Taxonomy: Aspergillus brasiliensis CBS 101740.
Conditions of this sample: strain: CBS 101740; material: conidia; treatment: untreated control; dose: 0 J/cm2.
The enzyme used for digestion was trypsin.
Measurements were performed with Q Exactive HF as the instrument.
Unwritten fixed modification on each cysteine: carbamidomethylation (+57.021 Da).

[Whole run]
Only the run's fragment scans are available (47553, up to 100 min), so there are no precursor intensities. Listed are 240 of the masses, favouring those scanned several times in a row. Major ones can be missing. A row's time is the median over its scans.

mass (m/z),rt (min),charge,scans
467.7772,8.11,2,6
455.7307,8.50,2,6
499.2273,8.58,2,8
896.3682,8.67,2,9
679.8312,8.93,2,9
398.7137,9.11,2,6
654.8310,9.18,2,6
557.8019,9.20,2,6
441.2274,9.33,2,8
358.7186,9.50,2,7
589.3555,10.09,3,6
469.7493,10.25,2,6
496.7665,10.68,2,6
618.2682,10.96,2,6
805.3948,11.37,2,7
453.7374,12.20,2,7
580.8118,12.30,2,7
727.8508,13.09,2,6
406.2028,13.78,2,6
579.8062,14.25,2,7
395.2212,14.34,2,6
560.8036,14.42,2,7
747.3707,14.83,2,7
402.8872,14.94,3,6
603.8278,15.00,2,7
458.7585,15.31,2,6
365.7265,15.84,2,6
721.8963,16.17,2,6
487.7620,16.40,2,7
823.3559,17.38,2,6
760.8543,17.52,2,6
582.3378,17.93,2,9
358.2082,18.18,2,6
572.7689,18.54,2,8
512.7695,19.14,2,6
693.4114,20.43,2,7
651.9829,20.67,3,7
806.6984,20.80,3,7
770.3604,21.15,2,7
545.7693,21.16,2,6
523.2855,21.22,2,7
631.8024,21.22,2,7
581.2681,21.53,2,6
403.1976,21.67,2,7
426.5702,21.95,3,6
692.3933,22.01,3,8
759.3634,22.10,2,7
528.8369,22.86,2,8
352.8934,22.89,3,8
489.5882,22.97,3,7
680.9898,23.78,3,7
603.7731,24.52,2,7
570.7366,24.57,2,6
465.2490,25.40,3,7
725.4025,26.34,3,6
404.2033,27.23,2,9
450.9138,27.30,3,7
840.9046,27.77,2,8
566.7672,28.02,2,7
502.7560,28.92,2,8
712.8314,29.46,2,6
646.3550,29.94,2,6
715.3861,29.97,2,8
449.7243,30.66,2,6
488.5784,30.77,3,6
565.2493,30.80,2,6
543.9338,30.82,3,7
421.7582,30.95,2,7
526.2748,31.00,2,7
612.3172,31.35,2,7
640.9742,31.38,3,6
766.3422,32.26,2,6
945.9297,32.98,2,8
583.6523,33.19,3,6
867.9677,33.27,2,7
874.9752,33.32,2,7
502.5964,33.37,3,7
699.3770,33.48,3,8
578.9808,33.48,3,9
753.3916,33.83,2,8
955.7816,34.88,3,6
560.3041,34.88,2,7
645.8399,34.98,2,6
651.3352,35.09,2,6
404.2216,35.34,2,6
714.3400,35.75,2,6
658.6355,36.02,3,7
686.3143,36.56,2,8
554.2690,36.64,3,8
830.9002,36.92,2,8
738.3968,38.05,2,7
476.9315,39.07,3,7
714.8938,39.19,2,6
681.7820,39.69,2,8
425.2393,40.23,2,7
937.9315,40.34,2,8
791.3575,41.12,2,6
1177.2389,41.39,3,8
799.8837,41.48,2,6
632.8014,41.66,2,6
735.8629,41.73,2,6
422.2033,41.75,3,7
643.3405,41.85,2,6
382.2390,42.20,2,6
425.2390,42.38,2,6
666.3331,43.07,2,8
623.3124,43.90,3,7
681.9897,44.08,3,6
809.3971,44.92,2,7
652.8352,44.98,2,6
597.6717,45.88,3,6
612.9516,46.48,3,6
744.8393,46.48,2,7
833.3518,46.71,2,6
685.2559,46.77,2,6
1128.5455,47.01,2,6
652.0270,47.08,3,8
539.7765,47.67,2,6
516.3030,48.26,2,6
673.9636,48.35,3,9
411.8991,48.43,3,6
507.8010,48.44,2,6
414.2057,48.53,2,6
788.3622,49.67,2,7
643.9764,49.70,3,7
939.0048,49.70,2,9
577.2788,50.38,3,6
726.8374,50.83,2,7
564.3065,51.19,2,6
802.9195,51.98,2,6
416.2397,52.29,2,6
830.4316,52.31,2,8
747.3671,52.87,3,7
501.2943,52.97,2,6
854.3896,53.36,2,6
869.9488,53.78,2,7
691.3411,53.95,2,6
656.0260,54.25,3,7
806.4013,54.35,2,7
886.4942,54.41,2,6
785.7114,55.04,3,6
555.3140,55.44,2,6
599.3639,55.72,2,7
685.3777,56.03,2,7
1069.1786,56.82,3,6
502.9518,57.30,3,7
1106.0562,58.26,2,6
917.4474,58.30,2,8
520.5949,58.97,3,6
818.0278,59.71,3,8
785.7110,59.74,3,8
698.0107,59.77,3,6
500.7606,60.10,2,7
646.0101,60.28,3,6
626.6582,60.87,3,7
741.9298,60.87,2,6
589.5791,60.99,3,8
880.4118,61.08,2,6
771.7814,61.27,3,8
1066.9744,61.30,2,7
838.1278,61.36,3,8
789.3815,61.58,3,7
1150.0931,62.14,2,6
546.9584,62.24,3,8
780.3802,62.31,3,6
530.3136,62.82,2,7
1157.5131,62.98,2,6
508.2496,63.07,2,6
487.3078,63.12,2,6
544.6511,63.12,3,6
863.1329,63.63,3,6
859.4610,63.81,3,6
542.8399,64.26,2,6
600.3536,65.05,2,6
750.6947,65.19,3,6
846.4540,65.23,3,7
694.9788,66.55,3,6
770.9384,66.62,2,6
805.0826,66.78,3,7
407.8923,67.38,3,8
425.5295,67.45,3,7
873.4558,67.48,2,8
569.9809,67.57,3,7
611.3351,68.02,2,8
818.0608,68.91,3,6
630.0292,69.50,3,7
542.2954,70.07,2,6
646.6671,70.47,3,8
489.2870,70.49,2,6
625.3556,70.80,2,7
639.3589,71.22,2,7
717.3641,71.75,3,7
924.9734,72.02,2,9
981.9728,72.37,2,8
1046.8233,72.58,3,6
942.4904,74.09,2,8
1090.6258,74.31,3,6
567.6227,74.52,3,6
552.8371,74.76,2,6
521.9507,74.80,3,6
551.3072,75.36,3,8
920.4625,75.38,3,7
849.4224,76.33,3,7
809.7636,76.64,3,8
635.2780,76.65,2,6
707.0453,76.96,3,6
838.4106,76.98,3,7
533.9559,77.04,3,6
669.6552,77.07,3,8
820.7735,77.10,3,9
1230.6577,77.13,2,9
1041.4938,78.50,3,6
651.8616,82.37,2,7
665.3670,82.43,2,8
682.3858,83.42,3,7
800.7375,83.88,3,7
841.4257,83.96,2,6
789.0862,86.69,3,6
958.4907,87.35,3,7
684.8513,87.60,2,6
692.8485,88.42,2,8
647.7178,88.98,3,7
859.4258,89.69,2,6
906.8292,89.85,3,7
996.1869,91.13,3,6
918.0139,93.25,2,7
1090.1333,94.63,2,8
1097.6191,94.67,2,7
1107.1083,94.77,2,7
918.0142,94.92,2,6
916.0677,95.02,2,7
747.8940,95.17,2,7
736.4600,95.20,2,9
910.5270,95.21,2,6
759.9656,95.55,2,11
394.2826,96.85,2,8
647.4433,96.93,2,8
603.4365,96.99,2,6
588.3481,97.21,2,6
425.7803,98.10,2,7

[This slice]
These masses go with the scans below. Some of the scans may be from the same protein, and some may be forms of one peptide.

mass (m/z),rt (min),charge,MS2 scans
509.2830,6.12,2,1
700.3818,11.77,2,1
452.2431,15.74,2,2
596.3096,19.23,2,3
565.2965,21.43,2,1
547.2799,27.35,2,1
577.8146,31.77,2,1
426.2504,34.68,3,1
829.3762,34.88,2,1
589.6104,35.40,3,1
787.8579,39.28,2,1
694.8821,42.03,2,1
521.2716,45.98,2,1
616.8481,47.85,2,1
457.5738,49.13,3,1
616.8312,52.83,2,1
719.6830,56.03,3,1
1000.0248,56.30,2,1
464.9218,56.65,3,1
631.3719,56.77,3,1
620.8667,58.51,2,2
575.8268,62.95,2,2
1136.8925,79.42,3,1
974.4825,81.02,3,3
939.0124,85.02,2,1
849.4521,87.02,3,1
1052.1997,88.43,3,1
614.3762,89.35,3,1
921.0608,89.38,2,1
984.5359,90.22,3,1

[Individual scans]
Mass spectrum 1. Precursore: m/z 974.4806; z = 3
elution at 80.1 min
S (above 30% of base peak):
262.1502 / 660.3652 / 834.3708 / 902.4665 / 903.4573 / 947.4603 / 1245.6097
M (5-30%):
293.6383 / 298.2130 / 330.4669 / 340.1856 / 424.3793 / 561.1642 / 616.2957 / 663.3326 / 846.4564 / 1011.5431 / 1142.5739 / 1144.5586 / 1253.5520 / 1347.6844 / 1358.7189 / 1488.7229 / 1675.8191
Peptide call: RSDNVFDIPLEFEITNQGGQPTTVSR with an M+1 precursor
Conf.: 0.85
Other possibilities: nothing close
Ion assignments: b8 947.46, b7 834.37, y9 902.47, y6 660.37, y12 1245.61, y2 262.15, y11 1144.56, internal PLE 340.19, internal PLEFE 616.30, b14 1675.82, y13 1358.72

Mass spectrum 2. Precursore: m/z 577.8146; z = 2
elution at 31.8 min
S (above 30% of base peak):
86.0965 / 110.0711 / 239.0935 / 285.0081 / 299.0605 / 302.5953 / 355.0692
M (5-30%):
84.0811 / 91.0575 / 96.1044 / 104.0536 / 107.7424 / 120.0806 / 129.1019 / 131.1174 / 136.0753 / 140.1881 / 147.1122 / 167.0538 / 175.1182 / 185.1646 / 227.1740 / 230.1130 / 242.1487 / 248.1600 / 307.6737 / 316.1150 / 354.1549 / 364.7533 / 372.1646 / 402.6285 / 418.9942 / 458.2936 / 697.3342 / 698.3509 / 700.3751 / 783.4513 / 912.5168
Peptide call: FSHPLDPLTK
Conf.: 0.90
Other possibilities: nothing close
Ion assignments: Imm-L/I 86.10, Imm-H 110.07, y4 458.29, y1-H2O 129.10, y7 783.45, Imm-K-NH3 84.08, y1 147.11, b3 372.16, y2 248.16, Imm-F 120.08, b3-H2O 354.15, b6 697.33

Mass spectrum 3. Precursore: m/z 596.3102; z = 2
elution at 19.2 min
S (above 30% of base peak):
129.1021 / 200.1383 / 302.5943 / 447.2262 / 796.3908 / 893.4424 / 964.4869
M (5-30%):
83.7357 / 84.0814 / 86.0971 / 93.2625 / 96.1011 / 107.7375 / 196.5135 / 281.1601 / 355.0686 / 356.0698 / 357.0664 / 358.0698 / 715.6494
Peptide call: QVAPPSGPDAPR
Conf.: 0.90
Other possibilities: nothing close
Ion assignments: y9++ 447.23, y9 893.44, a2 200.14, y8 796.39, y10 964.49, b3-H2O 281.16

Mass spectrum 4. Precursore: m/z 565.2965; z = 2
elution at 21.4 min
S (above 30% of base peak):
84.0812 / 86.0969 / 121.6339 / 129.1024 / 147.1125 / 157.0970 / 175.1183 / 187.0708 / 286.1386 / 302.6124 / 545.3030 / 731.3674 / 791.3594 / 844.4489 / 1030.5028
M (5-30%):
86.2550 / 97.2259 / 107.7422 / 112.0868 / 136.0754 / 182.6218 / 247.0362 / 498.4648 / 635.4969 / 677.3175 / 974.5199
Peptide call: VGELGEPTTAR
Conf.: 0.99
Other possibilities: nothing close
Ion assignments: Imm-L/I 86.10, y5 545.30, y7 731.37, a2 129.10, b3 286.14, y1 175.12, b2 157.10, internal GE 187.07, y8 844.45, y10 1030.50, Imm-R-NH3 112.09

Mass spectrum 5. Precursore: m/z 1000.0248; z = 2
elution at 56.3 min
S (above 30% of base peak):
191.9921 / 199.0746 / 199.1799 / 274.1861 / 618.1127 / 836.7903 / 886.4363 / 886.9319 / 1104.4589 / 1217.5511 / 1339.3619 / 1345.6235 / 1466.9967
Peptide call: ILPSLEKLQEDEDVDVR with an M+1 precursor
Conf.: 0.85
Other possibilities: nothing close
Ion assignments: y2 274.19, y15++ 13C 886.93, y10 1217.55, y15++ 886.44, y9 1104.46, a2 199.18

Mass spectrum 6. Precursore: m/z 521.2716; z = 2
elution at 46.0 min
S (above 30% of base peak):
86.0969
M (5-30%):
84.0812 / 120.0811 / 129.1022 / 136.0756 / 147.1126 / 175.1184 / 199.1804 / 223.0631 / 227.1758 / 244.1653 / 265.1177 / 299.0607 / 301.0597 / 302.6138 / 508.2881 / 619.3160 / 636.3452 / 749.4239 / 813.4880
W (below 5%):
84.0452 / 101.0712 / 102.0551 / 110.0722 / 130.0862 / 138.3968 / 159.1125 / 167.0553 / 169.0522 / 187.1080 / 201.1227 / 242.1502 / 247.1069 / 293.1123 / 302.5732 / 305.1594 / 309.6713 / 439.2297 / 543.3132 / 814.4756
Peptide call: EYIQSVFR
Conf.: 0.98
Other possibilities: nothing close
Ion assignments: Imm-L/I 86.10, y4 508.29, y5 636.35, a2 265.12, Imm-Y 136.08, y1 175.12, y6 749.42, y5-NH3 619.32, Imm-F 120.08, b2 293.11, y5-H2O++ 309.67, internal SV-CO 159.11, Imm-Q 101.07, Imm-E-H2O 84.05, a1 102.06, y2-NH3 305.16, internal IQ 242.15, internal SV 187.11

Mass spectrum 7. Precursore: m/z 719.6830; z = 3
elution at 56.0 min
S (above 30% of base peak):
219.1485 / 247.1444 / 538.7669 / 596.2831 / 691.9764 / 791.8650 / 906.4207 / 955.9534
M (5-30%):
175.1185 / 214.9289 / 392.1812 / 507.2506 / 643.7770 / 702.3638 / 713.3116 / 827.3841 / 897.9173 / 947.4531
Peptide call: FVVGTAYLDDETEESIRGR
Conf.: 0.90
Other possibilities: nothing close
Ion assignments: a2 219.15, y17++ 955.95, y16++ 906.42, y13++ 791.87, b2 247.14, y9++ 538.77, y10++ 596.28, y14++ 827.38, y17-NH3++ 947.45, y1 175.12, y16-NH3++ 897.92, internal YLD 392.18

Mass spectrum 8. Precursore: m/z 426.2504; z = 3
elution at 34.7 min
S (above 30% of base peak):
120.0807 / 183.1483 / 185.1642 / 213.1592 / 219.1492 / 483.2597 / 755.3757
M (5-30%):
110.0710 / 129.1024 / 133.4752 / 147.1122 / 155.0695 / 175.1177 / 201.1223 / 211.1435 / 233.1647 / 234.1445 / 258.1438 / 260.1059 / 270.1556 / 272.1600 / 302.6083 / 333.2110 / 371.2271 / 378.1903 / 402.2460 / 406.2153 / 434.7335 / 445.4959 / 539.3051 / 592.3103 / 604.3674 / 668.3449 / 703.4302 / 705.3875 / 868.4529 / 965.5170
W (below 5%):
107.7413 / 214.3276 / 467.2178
Peptide call: VLVPISEHINR
Conf.: 0.99
Other possibilities: nothing close
Ion assignments: a2 185.16, y6 755.38, b2 213.16, internal PI-CO 183.15, y8++ 483.26, y7 868.45, y6++ 378.19, y4 539.31, internal PI 211.14, y1 175.12, y3 402.25, y8 965.52, y5 668.34, internal IS 201.12, y7++ 434.73, Imm-H 110.07, y4++ 270.16

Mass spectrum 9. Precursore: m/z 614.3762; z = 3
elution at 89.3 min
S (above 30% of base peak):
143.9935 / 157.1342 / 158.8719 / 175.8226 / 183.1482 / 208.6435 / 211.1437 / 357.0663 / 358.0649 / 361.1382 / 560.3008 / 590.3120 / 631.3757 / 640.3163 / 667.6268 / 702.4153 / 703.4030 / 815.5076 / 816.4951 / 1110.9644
Peptide call: LAIIEYIPLLASQLGVK
Conf.: 0.90
Other possibilities: nothing close
Ion assignments: y7 702.42, b6 703.40, y8 815.51, y6 631.38, b7 816.50, internal IP-CO 183.15, a2 157.13, internal IP 211.14, y4++ 208.64

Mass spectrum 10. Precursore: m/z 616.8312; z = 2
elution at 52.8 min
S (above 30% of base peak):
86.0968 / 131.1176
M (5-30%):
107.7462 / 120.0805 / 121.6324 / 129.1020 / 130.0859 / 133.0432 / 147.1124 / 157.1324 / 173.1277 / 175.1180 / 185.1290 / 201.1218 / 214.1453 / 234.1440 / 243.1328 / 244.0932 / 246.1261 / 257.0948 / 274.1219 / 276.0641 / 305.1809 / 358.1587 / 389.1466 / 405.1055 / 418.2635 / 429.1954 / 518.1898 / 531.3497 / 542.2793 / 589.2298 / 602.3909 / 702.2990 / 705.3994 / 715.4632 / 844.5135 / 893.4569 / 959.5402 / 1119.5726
Peptide call: ICDEIAIIASK
Conf.: 0.99
Other possibilities: nothing close
Ion assignments: Imm-L/I 86.10, y6 602.39, y9 959.54, y4 418.26, internal DEIA 429.20, y3 305.18, b2 274.12, y1-H2O 129.10, internal CDE 405.11, internal CD 276.06, y2 234.14, Imm-C(cam) 133.04, a2 246.13, y10 1119.57, internal IA-CO 157.13, b4 518.19, y7 715.46, internal DEI 358.16, y5 531.35, y1 147.11, y8 844.51, b3 389.15, internal IA 185.13, internal EI 243.13, b6 702.30, y1-NH3 130.09

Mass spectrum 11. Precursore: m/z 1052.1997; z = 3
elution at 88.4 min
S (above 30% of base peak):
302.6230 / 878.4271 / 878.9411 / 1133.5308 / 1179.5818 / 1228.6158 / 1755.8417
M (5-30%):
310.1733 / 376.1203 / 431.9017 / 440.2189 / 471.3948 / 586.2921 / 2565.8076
Peptide call: ELNTQIVIDEMIPLFQHLATDEQDSVR
Conf.: 0.60
Other possibilities: nothing close
Ion assignments: y15++ 878.43, y15 1755.84, y21++ 1228.62, y10 1133.53, y5-H2O 586.29

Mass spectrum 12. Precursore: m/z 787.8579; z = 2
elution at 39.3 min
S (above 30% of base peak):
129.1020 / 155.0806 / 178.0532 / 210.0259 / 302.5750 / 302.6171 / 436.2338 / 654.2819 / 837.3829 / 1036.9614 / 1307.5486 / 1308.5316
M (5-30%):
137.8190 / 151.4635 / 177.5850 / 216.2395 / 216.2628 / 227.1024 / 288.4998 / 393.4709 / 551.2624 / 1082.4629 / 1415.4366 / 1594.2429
Peptide call: GPLPEDEGTGADNFR
Conf.: 0.90
Other possibilities: nothing close
Ion assignments: y12 1307.55, y12++ 654.28, b2 155.08, y3 436.23, y8 837.38, y4 551.26

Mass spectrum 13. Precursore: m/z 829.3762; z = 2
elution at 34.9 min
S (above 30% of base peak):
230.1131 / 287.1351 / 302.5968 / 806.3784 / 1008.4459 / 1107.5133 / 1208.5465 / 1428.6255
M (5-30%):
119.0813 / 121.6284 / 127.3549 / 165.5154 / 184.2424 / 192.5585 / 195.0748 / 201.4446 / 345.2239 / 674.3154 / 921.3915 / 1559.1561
Peptide call: TQGYTVSDCTAEGLR
Conf.: 0.99
Other possibilities: nothing close
Ion assignments: y9 1008.45, y11 1208.55, y13 1428.63, b2 230.11, y10 1107.51, y7 806.38, b3 287.14, y3 345.22, y8 921.39

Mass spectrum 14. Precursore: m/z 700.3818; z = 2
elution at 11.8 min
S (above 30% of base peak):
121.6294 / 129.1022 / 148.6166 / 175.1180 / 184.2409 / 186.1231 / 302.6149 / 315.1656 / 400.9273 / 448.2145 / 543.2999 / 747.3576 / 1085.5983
Peptide call: GKEPLKLADGSER
Conf.: 0.90
Other possibilities: nothing close
Ion assignments: y10 1085.60, y4 448.21, y1 175.12, y10++ 543.30, b2 186.12, b3 315.17, y7 747.36

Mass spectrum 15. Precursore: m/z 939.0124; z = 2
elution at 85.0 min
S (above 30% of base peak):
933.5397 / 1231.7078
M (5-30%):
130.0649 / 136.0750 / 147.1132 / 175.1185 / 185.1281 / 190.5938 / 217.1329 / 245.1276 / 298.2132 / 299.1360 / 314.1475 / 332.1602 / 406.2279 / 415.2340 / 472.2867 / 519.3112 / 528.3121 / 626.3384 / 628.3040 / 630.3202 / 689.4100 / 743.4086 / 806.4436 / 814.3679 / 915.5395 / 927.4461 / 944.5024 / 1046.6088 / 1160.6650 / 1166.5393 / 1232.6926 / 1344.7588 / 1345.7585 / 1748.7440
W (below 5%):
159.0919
Peptide call: NSPFSLANIPFGIITSAK
Conf.: 0.99
Other possibilities: nothing close
Ion assignments: y9 933.54, y12 1231.71, internal PF 245.13, y11 1160.67, internal PF-CO 217.13, internal SPF 332.16, y4 406.23, y5 519.31, internal SPF-H2O 314.15, y10 1046.61, b8-NH3 814.37, y9-H2O 915.54, b9-NH3 927.45, b6-H2O 628.30, b9 944.50, internal LA 185.13, y7 689.41, internal IPFG 415.23, internal PFSLAN 630.32, b3 299.14, y1 147.11

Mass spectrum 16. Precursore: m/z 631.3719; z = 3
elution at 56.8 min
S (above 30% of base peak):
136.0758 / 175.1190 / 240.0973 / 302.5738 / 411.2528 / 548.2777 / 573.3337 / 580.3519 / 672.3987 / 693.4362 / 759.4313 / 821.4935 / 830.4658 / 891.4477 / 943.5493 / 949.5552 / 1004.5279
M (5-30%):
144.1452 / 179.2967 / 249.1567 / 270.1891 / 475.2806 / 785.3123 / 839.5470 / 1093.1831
Peptide call: IRPVNIQQLASVTVTPR
Conf.: 0.99
Other possibilities: nothing close
Ion assignments: y5 573.33, y8 830.47, y7 759.43, b5 580.35, y1 175.12, b8 949.56, b6 693.44, y9 943.55, y6 672.40, b7 821.49, b7++ 411.25, b8++ 475.28, b2 270.19

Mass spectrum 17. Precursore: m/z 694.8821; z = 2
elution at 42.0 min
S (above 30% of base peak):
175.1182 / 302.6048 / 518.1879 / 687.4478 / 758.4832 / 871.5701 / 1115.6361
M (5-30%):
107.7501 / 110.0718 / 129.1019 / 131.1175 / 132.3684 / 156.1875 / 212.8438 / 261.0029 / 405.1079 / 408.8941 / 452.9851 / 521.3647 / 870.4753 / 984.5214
Relative to scan 10, the neutral mass is about 156.10 Da heavier. The peaks in common include scan 10's b4. Shifted by that mass: that scan's y5 to 687.45 (y6 here), y6 to 758.48 (y7 here), y7 to 871.57 (y8 here), y9 to 1115.64 (y10 here).
Peptide call: ICDEIAIIASKR
Conf.: 0.90
Other possibilities: nothing close
Ion assignments: y7 758.48, y1 175.12, y10 1115.64, b4 518.19, y6 687.45, y8 871.57, internal CDE 405.11

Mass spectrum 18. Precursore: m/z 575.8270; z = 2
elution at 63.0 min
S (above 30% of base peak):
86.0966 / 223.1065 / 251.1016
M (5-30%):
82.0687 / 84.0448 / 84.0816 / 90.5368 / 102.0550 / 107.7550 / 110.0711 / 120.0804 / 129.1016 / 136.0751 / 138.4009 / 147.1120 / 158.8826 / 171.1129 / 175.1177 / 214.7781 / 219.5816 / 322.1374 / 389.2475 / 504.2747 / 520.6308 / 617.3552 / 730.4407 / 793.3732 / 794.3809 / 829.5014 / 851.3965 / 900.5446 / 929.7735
Peptide call: SYAVLIDTLR
Conf.: 0.99
Other possibilities: nothing close
Ion assignments: Imm-L/I 86.10, a2 223.11, b2 251.10, y6 730.44, y8 900.54, b3 322.14, y1 175.12, Imm-Y 136.08, y5 617.36, y7 829.50, y3 389.25, y4 504.27, internal AV 171.11

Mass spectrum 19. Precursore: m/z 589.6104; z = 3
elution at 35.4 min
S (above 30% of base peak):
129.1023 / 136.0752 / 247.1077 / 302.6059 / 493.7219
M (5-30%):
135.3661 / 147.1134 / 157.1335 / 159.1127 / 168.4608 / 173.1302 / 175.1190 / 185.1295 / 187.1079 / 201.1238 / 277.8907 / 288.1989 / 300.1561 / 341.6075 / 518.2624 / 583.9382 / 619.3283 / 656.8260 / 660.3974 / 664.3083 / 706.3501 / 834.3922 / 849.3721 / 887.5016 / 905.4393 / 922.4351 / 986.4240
Peptide call: QYYGGLVHDDTPM[Oxidation]VR
Conf.: 0.90
Other possibilities: nothing close
Ion assignments: Imm-Y 136.08, y8++ 493.72, y1 175.12, y7 849.37, y8 986.42, y12++ 656.83, y8-CH4SO 922.44, precursor-NH3+++ 583.94, b6-H2O 664.31, y5 619.33

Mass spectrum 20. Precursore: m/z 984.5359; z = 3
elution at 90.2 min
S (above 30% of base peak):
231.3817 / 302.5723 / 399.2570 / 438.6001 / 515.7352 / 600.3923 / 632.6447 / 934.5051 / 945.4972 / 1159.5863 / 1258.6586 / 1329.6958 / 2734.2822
Peptide call: ALLTPSNILVLDEATAAVDVETDALLQR
Conf.: 0.60
Other possibilities: nothing close
Ion assignments: y8 945.50, y10 1159.59, y11 1258.66, y12 1329.70, b4 399.26

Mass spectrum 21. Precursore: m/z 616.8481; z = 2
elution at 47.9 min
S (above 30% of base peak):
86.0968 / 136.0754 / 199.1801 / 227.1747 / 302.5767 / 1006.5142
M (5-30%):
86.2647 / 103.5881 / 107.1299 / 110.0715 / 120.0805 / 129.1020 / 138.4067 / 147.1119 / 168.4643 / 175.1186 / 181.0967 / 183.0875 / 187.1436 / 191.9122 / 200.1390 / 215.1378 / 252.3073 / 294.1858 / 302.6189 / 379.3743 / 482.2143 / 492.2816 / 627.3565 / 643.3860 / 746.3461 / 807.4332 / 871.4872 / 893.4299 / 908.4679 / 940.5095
Peptide call: LILGSEQPTFK
Conf.: 0.99
Other possibilities: nothing close
Ion assignments: Imm-L/I 86.10, a2 199.18, y9 1006.51, b2 227.17, Imm-F 120.08, y1-H2O 129.10, y8 893.43, y4 492.28, y1 147.11

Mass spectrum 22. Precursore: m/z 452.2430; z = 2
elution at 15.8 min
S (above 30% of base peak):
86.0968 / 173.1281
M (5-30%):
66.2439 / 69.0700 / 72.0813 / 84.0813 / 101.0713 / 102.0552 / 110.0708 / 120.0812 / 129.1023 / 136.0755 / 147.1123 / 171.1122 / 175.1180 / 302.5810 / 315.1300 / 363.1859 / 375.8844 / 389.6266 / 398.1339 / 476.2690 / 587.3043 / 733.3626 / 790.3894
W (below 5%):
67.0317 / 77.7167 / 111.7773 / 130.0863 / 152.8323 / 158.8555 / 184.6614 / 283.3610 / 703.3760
Peptide call: IGEQLSEK
Conf.: 0.99
Other possibilities: nothing close
Ion assignments: Imm-L/I 86.10, y1-H2O 129.10, y7 790.39, y1 147.11, y4 476.27, y3 363.19, Imm-K-NH3 84.08, Imm-E 102.06, y6 733.36, b2 171.11, internal GEQ 315.13, Imm-Q 101.07, y5-NH3 587.30, y1-NH3 130.09

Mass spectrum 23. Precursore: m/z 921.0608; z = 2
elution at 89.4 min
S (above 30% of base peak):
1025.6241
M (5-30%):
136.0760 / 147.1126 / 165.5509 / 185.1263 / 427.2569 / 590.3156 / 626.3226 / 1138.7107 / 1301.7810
Peptide call: LAIIEYIPLLASQLGVK
Conf.: 0.90
Other possibilities: nothing close
Ion assignments: y10 1025.62, y11 1138.71, y12 1301.78, y1 147.11, b2 185.13, Imm-Y 136.08

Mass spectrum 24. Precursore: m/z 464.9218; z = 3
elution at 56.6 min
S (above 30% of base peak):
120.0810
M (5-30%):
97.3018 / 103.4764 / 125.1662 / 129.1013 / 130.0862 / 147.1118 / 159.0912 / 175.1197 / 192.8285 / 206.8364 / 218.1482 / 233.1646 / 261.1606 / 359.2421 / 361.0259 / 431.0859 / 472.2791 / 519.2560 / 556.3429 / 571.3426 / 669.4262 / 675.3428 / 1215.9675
Peptide call: KLTEVFGVDWAK
Conf.: 0.99
Other possibilities: nothing close
Ion assignments: Imm-F 120.08, y6 675.34, y1-H2O 129.10, y1 147.11, y4 519.26, b5 571.34, Imm-W 159.09, b4 472.28, y1-NH3 130.09, y2 218.15

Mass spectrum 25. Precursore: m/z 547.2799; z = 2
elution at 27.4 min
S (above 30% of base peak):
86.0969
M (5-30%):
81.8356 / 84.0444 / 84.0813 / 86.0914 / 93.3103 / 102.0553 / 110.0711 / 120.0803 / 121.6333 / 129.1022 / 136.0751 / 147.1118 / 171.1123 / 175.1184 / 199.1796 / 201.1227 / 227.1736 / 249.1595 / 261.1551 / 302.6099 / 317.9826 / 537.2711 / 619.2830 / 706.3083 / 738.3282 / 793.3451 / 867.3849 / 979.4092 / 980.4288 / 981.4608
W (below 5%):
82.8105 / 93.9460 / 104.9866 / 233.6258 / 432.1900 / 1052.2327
Peptide call: ILESNFENK
Conf.: 0.99
Other possibilities: nothing close
Ion assignments: Imm-L/I 86.10, a2 199.18, y1-H2O 129.10, Imm-F 120.08, y7 867.38, Imm-K-NH3 84.08, b2 227.17, y6 738.33, y1 147.11, y2 261.16, Imm-E 102.06, Imm-E-H2O 84.04, y4 537.27
Further peaks fit a co-eluting peptide: LGESSWEER, 2+, precursor 546.75. Ions: b2 171.11, y1 175.12, y4 619.28, y5 706.31, y6 793.35, y8 979.41

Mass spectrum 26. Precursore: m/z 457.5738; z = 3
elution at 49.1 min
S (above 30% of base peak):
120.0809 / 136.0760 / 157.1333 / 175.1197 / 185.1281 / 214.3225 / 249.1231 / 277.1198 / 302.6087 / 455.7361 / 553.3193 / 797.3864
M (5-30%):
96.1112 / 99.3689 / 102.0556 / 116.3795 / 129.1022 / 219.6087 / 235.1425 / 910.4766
Peptide call: ALEFLEDHQLR
Conf.: 0.99
Other possibilities: nothing close
Ion assignments: a2 157.13, Imm-F 120.08, y6 797.39, y4 553.32, b2 185.13, y7++ 455.74, y1 175.12, internal EF-CO 249.12, internal EF 277.12, y7 910.48, Imm-E 102.06

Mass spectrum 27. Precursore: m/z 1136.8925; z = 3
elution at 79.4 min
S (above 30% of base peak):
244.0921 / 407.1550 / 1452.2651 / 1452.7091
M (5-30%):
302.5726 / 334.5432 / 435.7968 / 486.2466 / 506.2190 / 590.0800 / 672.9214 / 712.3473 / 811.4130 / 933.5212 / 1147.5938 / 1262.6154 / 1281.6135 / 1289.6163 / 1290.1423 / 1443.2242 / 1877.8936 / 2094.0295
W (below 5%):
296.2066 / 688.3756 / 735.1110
Peptide call: DQYVPEVSALDVSQTESGQLDVDSETKDLLK
Conf.: 0.60
Other possibilities: nothing close
Ion assignments: b2 244.09, b3 407.16, y8 933.52, y27-H2O++ 1443.22, y24++ 1289.62, b4 506.22, y12++ 688.38

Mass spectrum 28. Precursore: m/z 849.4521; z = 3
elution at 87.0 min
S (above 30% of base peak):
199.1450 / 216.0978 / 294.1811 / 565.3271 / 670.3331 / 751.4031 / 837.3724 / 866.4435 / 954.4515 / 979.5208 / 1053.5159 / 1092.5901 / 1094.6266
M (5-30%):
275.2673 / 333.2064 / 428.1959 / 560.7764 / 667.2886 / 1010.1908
Peptide call: STEHALDTVVTNALIIDWTGIFK with an M+2 precursor
Conf.: 0.90
Other possibilities: nothing close
Ion assignments: y8 979.52, y9 1092.59, b10 1053.52, internal TN 216.10, b13++ 670.33, y7 866.44, y2 294.18, b9 954.45, y6 751.40, internal VV 199.15, y5 565.33, b8-H2O 837.37, b8++ 428.20

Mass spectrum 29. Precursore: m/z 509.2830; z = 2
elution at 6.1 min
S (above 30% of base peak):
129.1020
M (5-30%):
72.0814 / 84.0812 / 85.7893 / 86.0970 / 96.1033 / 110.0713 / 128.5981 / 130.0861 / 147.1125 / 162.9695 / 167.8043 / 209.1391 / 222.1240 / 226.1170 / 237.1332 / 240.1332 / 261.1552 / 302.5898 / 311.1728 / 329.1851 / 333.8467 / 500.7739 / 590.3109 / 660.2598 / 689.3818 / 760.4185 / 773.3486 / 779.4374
Peptide call: EKAVESLNK
Conf.: 0.99
Other possibilities: nothing close
Ion assignments: y1-H2O 129.10, y1 147.11, b2-H2O 240.13, Imm-K-NH3 84.08, y7 760.42, y1-NH3 130.09, y2 261.16, Imm-L/I 86.10, b3 329.19, Imm-V 72.08, y6 689.38, y5 590.31, b3-H2O 311.17

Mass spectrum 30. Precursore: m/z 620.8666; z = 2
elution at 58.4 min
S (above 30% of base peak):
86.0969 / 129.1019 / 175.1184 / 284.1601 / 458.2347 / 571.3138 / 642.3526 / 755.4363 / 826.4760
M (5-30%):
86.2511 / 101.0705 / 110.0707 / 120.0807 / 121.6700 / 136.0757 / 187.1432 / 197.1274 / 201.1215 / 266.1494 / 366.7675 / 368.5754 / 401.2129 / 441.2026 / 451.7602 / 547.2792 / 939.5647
Peptide call: LSTIALALGPER
Conf.: 0.99
Other possibilities: nothing close
Ion assignments: Imm-L/I 86.10, y8 826.48, y4 458.23, y7 755.44, y6 642.35, y1 175.12, b3-H2O 284.16, y5 571.31, b2 201.12, y3 401.21, y9 939.56, y4-NH3 441.20

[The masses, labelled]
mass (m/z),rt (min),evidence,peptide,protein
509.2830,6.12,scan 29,EKAVESLNK,Phosphatase PP2A regulatory subunit A/Splicing factor 3B subunit 1-like HEAT repeat domain-containing protein (A0A1L9UFR0)
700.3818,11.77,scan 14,GKEPLKLADGSER,Fumarylacetoacetase (A0A1L9V109)
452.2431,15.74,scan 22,IGEQLSEK,Phosphatase PP2A regulatory subunit A/Splicing factor 3B subunit 1-like HEAT repeat domain-containing protein (A0A1L9UFR0)
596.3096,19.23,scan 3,QVAPPSGPDAPR,DNA damage-binding protein 1 (A0A1L9UP73)
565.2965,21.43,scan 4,VGELGEPTTAR,DNA damage-binding protein 1 (A0A1L9UP73)
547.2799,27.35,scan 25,ILESNFENK,Isocitrate lyase (A0A1L9USA5)
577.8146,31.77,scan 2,FSHPLDPLTK,Terpene cyclase/mutase family member (A0A1L9UCG6)
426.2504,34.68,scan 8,VLVPISEHINR,Isocitrate lyase (A0A1L9USA5)
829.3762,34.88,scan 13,TQGYTVSDCTAEGLR,Terpene cyclase/mutase family member (A0A1L9UCG6)
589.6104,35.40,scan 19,QYYGGLVHDDTPM[Oxidation]VR,Phosphatase PP2A regulatory subunit A/Splicing factor 3B subunit 1-like HEAT repeat domain-containing protein (A0A1L9UFR0)
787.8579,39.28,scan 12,GPLPEDEGTGADNFR,Urease (A0A1L9UU29)
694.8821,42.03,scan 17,ICDEIAIIASKR,40S ribosomal protein S17 (A0A1L9UJK7)
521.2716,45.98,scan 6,EYIQSVFR,Fumarylacetoacetase (A0A1L9V109)
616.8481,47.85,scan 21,LILGSEQPTFK,DNA damage-binding protein 1 (A0A1L9UP73)
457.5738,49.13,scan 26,ALEFLEDHQLR,Terpene cyclase/mutase family member (A0A1L9UCG6)
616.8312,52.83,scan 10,ICDEIAIIASK,40S ribosomal protein S17 (A0A1L9UJK7)
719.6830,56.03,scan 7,FVVGTAYLDDETEESIRGR,DNA damage-binding protein 1 (A0A1L9UP73)
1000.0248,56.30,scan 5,ILPSLEKLQEDEDVDVR with an M+1 precursor,Phosphatase PP2A regulatory subunit A/Splicing factor 3B subunit 1-like HEAT repeat domain-containing protein (A0A1L9UFR0)
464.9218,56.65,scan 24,KLTEVFGVDWAK,Phosphatase PP2A regulatory subunit A/Splicing factor 3B subunit 1-like HEAT repeat domain-containing protein (A0A1L9UFR0)
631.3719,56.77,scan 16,IRPVNIQQLASVTVTPR,DNA damage-binding protein 1 (A0A1L9UP73)
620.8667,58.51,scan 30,LSTIALALGPER,Phosphatase PP2A regulatory subunit A/Splicing factor 3B subunit 1-like HEAT repeat domain-containing protein (A0A1L9UFR0)
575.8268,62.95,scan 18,SYAVLIDTLR,Phosphatase PP2A regulatory subunit A/Splicing factor 3B subunit 1-like HEAT repeat domain-containing protein (A0A1L9UFR0)
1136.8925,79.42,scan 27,DQYVPEVSALDVSQTESGQLDVDSETKDLLK (uncertain),"40S ribosomal protein S17 (A0A1L9UJK7), if the peptide is right"
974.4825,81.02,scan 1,RSDNVFDIPLEFEITNQGGQPTTVSR with an M+1 precursor,Fumarylacetoacetase (A0A1L9V109)
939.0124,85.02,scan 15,NSPFSLANIPFGIITSAK,Fumarylacetoacetase (A0A1L9V109)
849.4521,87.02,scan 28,STEHALDTVVTNALIIDWTGIFK with an M+2 precursor,Urease (A0A1L9UU29)
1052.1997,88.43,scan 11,ELNTQIVIDEMIPLFQHLATDEQDSVR (uncertain),"Phosphatase PP2A regulatory subunit A/Splicing factor 3B subunit 1-like HEAT repeat domain-containing protein (A0A1L9UFR0), if the peptide is right"
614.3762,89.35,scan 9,LAIIEYIPLLASQLGVK,Phosphatase PP2A regulatory subunit A/Splicing factor 3B subunit 1-like HEAT repeat domain-containing protein (A0A1L9UFR0)
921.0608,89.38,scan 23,LAIIEYIPLLASQLGVK,Phosphatase PP2A regulatory subunit A/Splicing factor 3B subunit 1-like HEAT repeat domain-containing protein (A0A1L9UFR0)
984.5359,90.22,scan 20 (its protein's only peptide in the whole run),ALLTPSNILVLDEATAAVDVETDALLQR (uncertain),"ABC metal ion transporter (A0A1L9UA17), if the peptide is right (rests on one peptide)"

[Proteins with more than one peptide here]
- Scans 1, 6, 14 and 15: 4 peptides of Fumarylacetoacetase (ASPBRDRAFT_25267, A0A1L9V109). These scans cover residues 10-27, 87-94, 303-328 and 380-392 of its 431 residues.
- Scans 2, 13 and 26: 3 peptides of Terpene cyclase/mutase family member (ASPBRDRAFT_45616, A0A1L9UCG6). These scans cover residues 256-265, 424-434 and 458-472 of its 735 residues.
- Scans 3, 4, 7, 16 and 21: 5 peptides of DNA damage-binding protein 1 (ASPBRDRAFT_122411, A0A1L9UP73). These scans cover residues 154-176, 661-671, 832-850 and 1019-1035 of its 1140 residues.
- Scans 5, 9, 18, 19, 22, 23, 24, 29 and 30: 8 peptides of Phosphatase PP2A regulatory subunit A/Splicing factor 3B subunit 1-like HEAT repeat domain-containing protein (ASPBRDRAFT_31397, A0A1L9UFR0). These scans cover residues 35-46, 106-122, 168-182, 430-446, 477-488, 552-561 and 593-609 of its 627 residues. Scan 11 may belong here too.
- Scans 8 and 25: 2 peptides of Isocitrate lyase (ASPBRDRAFT_39774, A0A1L9USA5). These scans cover residues 62-70 and 213-223 of its 537 residues.
- Scans 10 and 17: 2 peptides of 40S ribosomal protein S17 (ASPBRDRAFT_55138, A0A1L9UJK7). These scans cover residues 75-86 of its 180 residues. Scan 27 may belong here too.
- Scans 12 and 28: 2 peptides of Urease (ASPBRDRAFT_474648, A0A1L9UU29). These scans cover residues 331-353 and 658-672 of its 837 residues.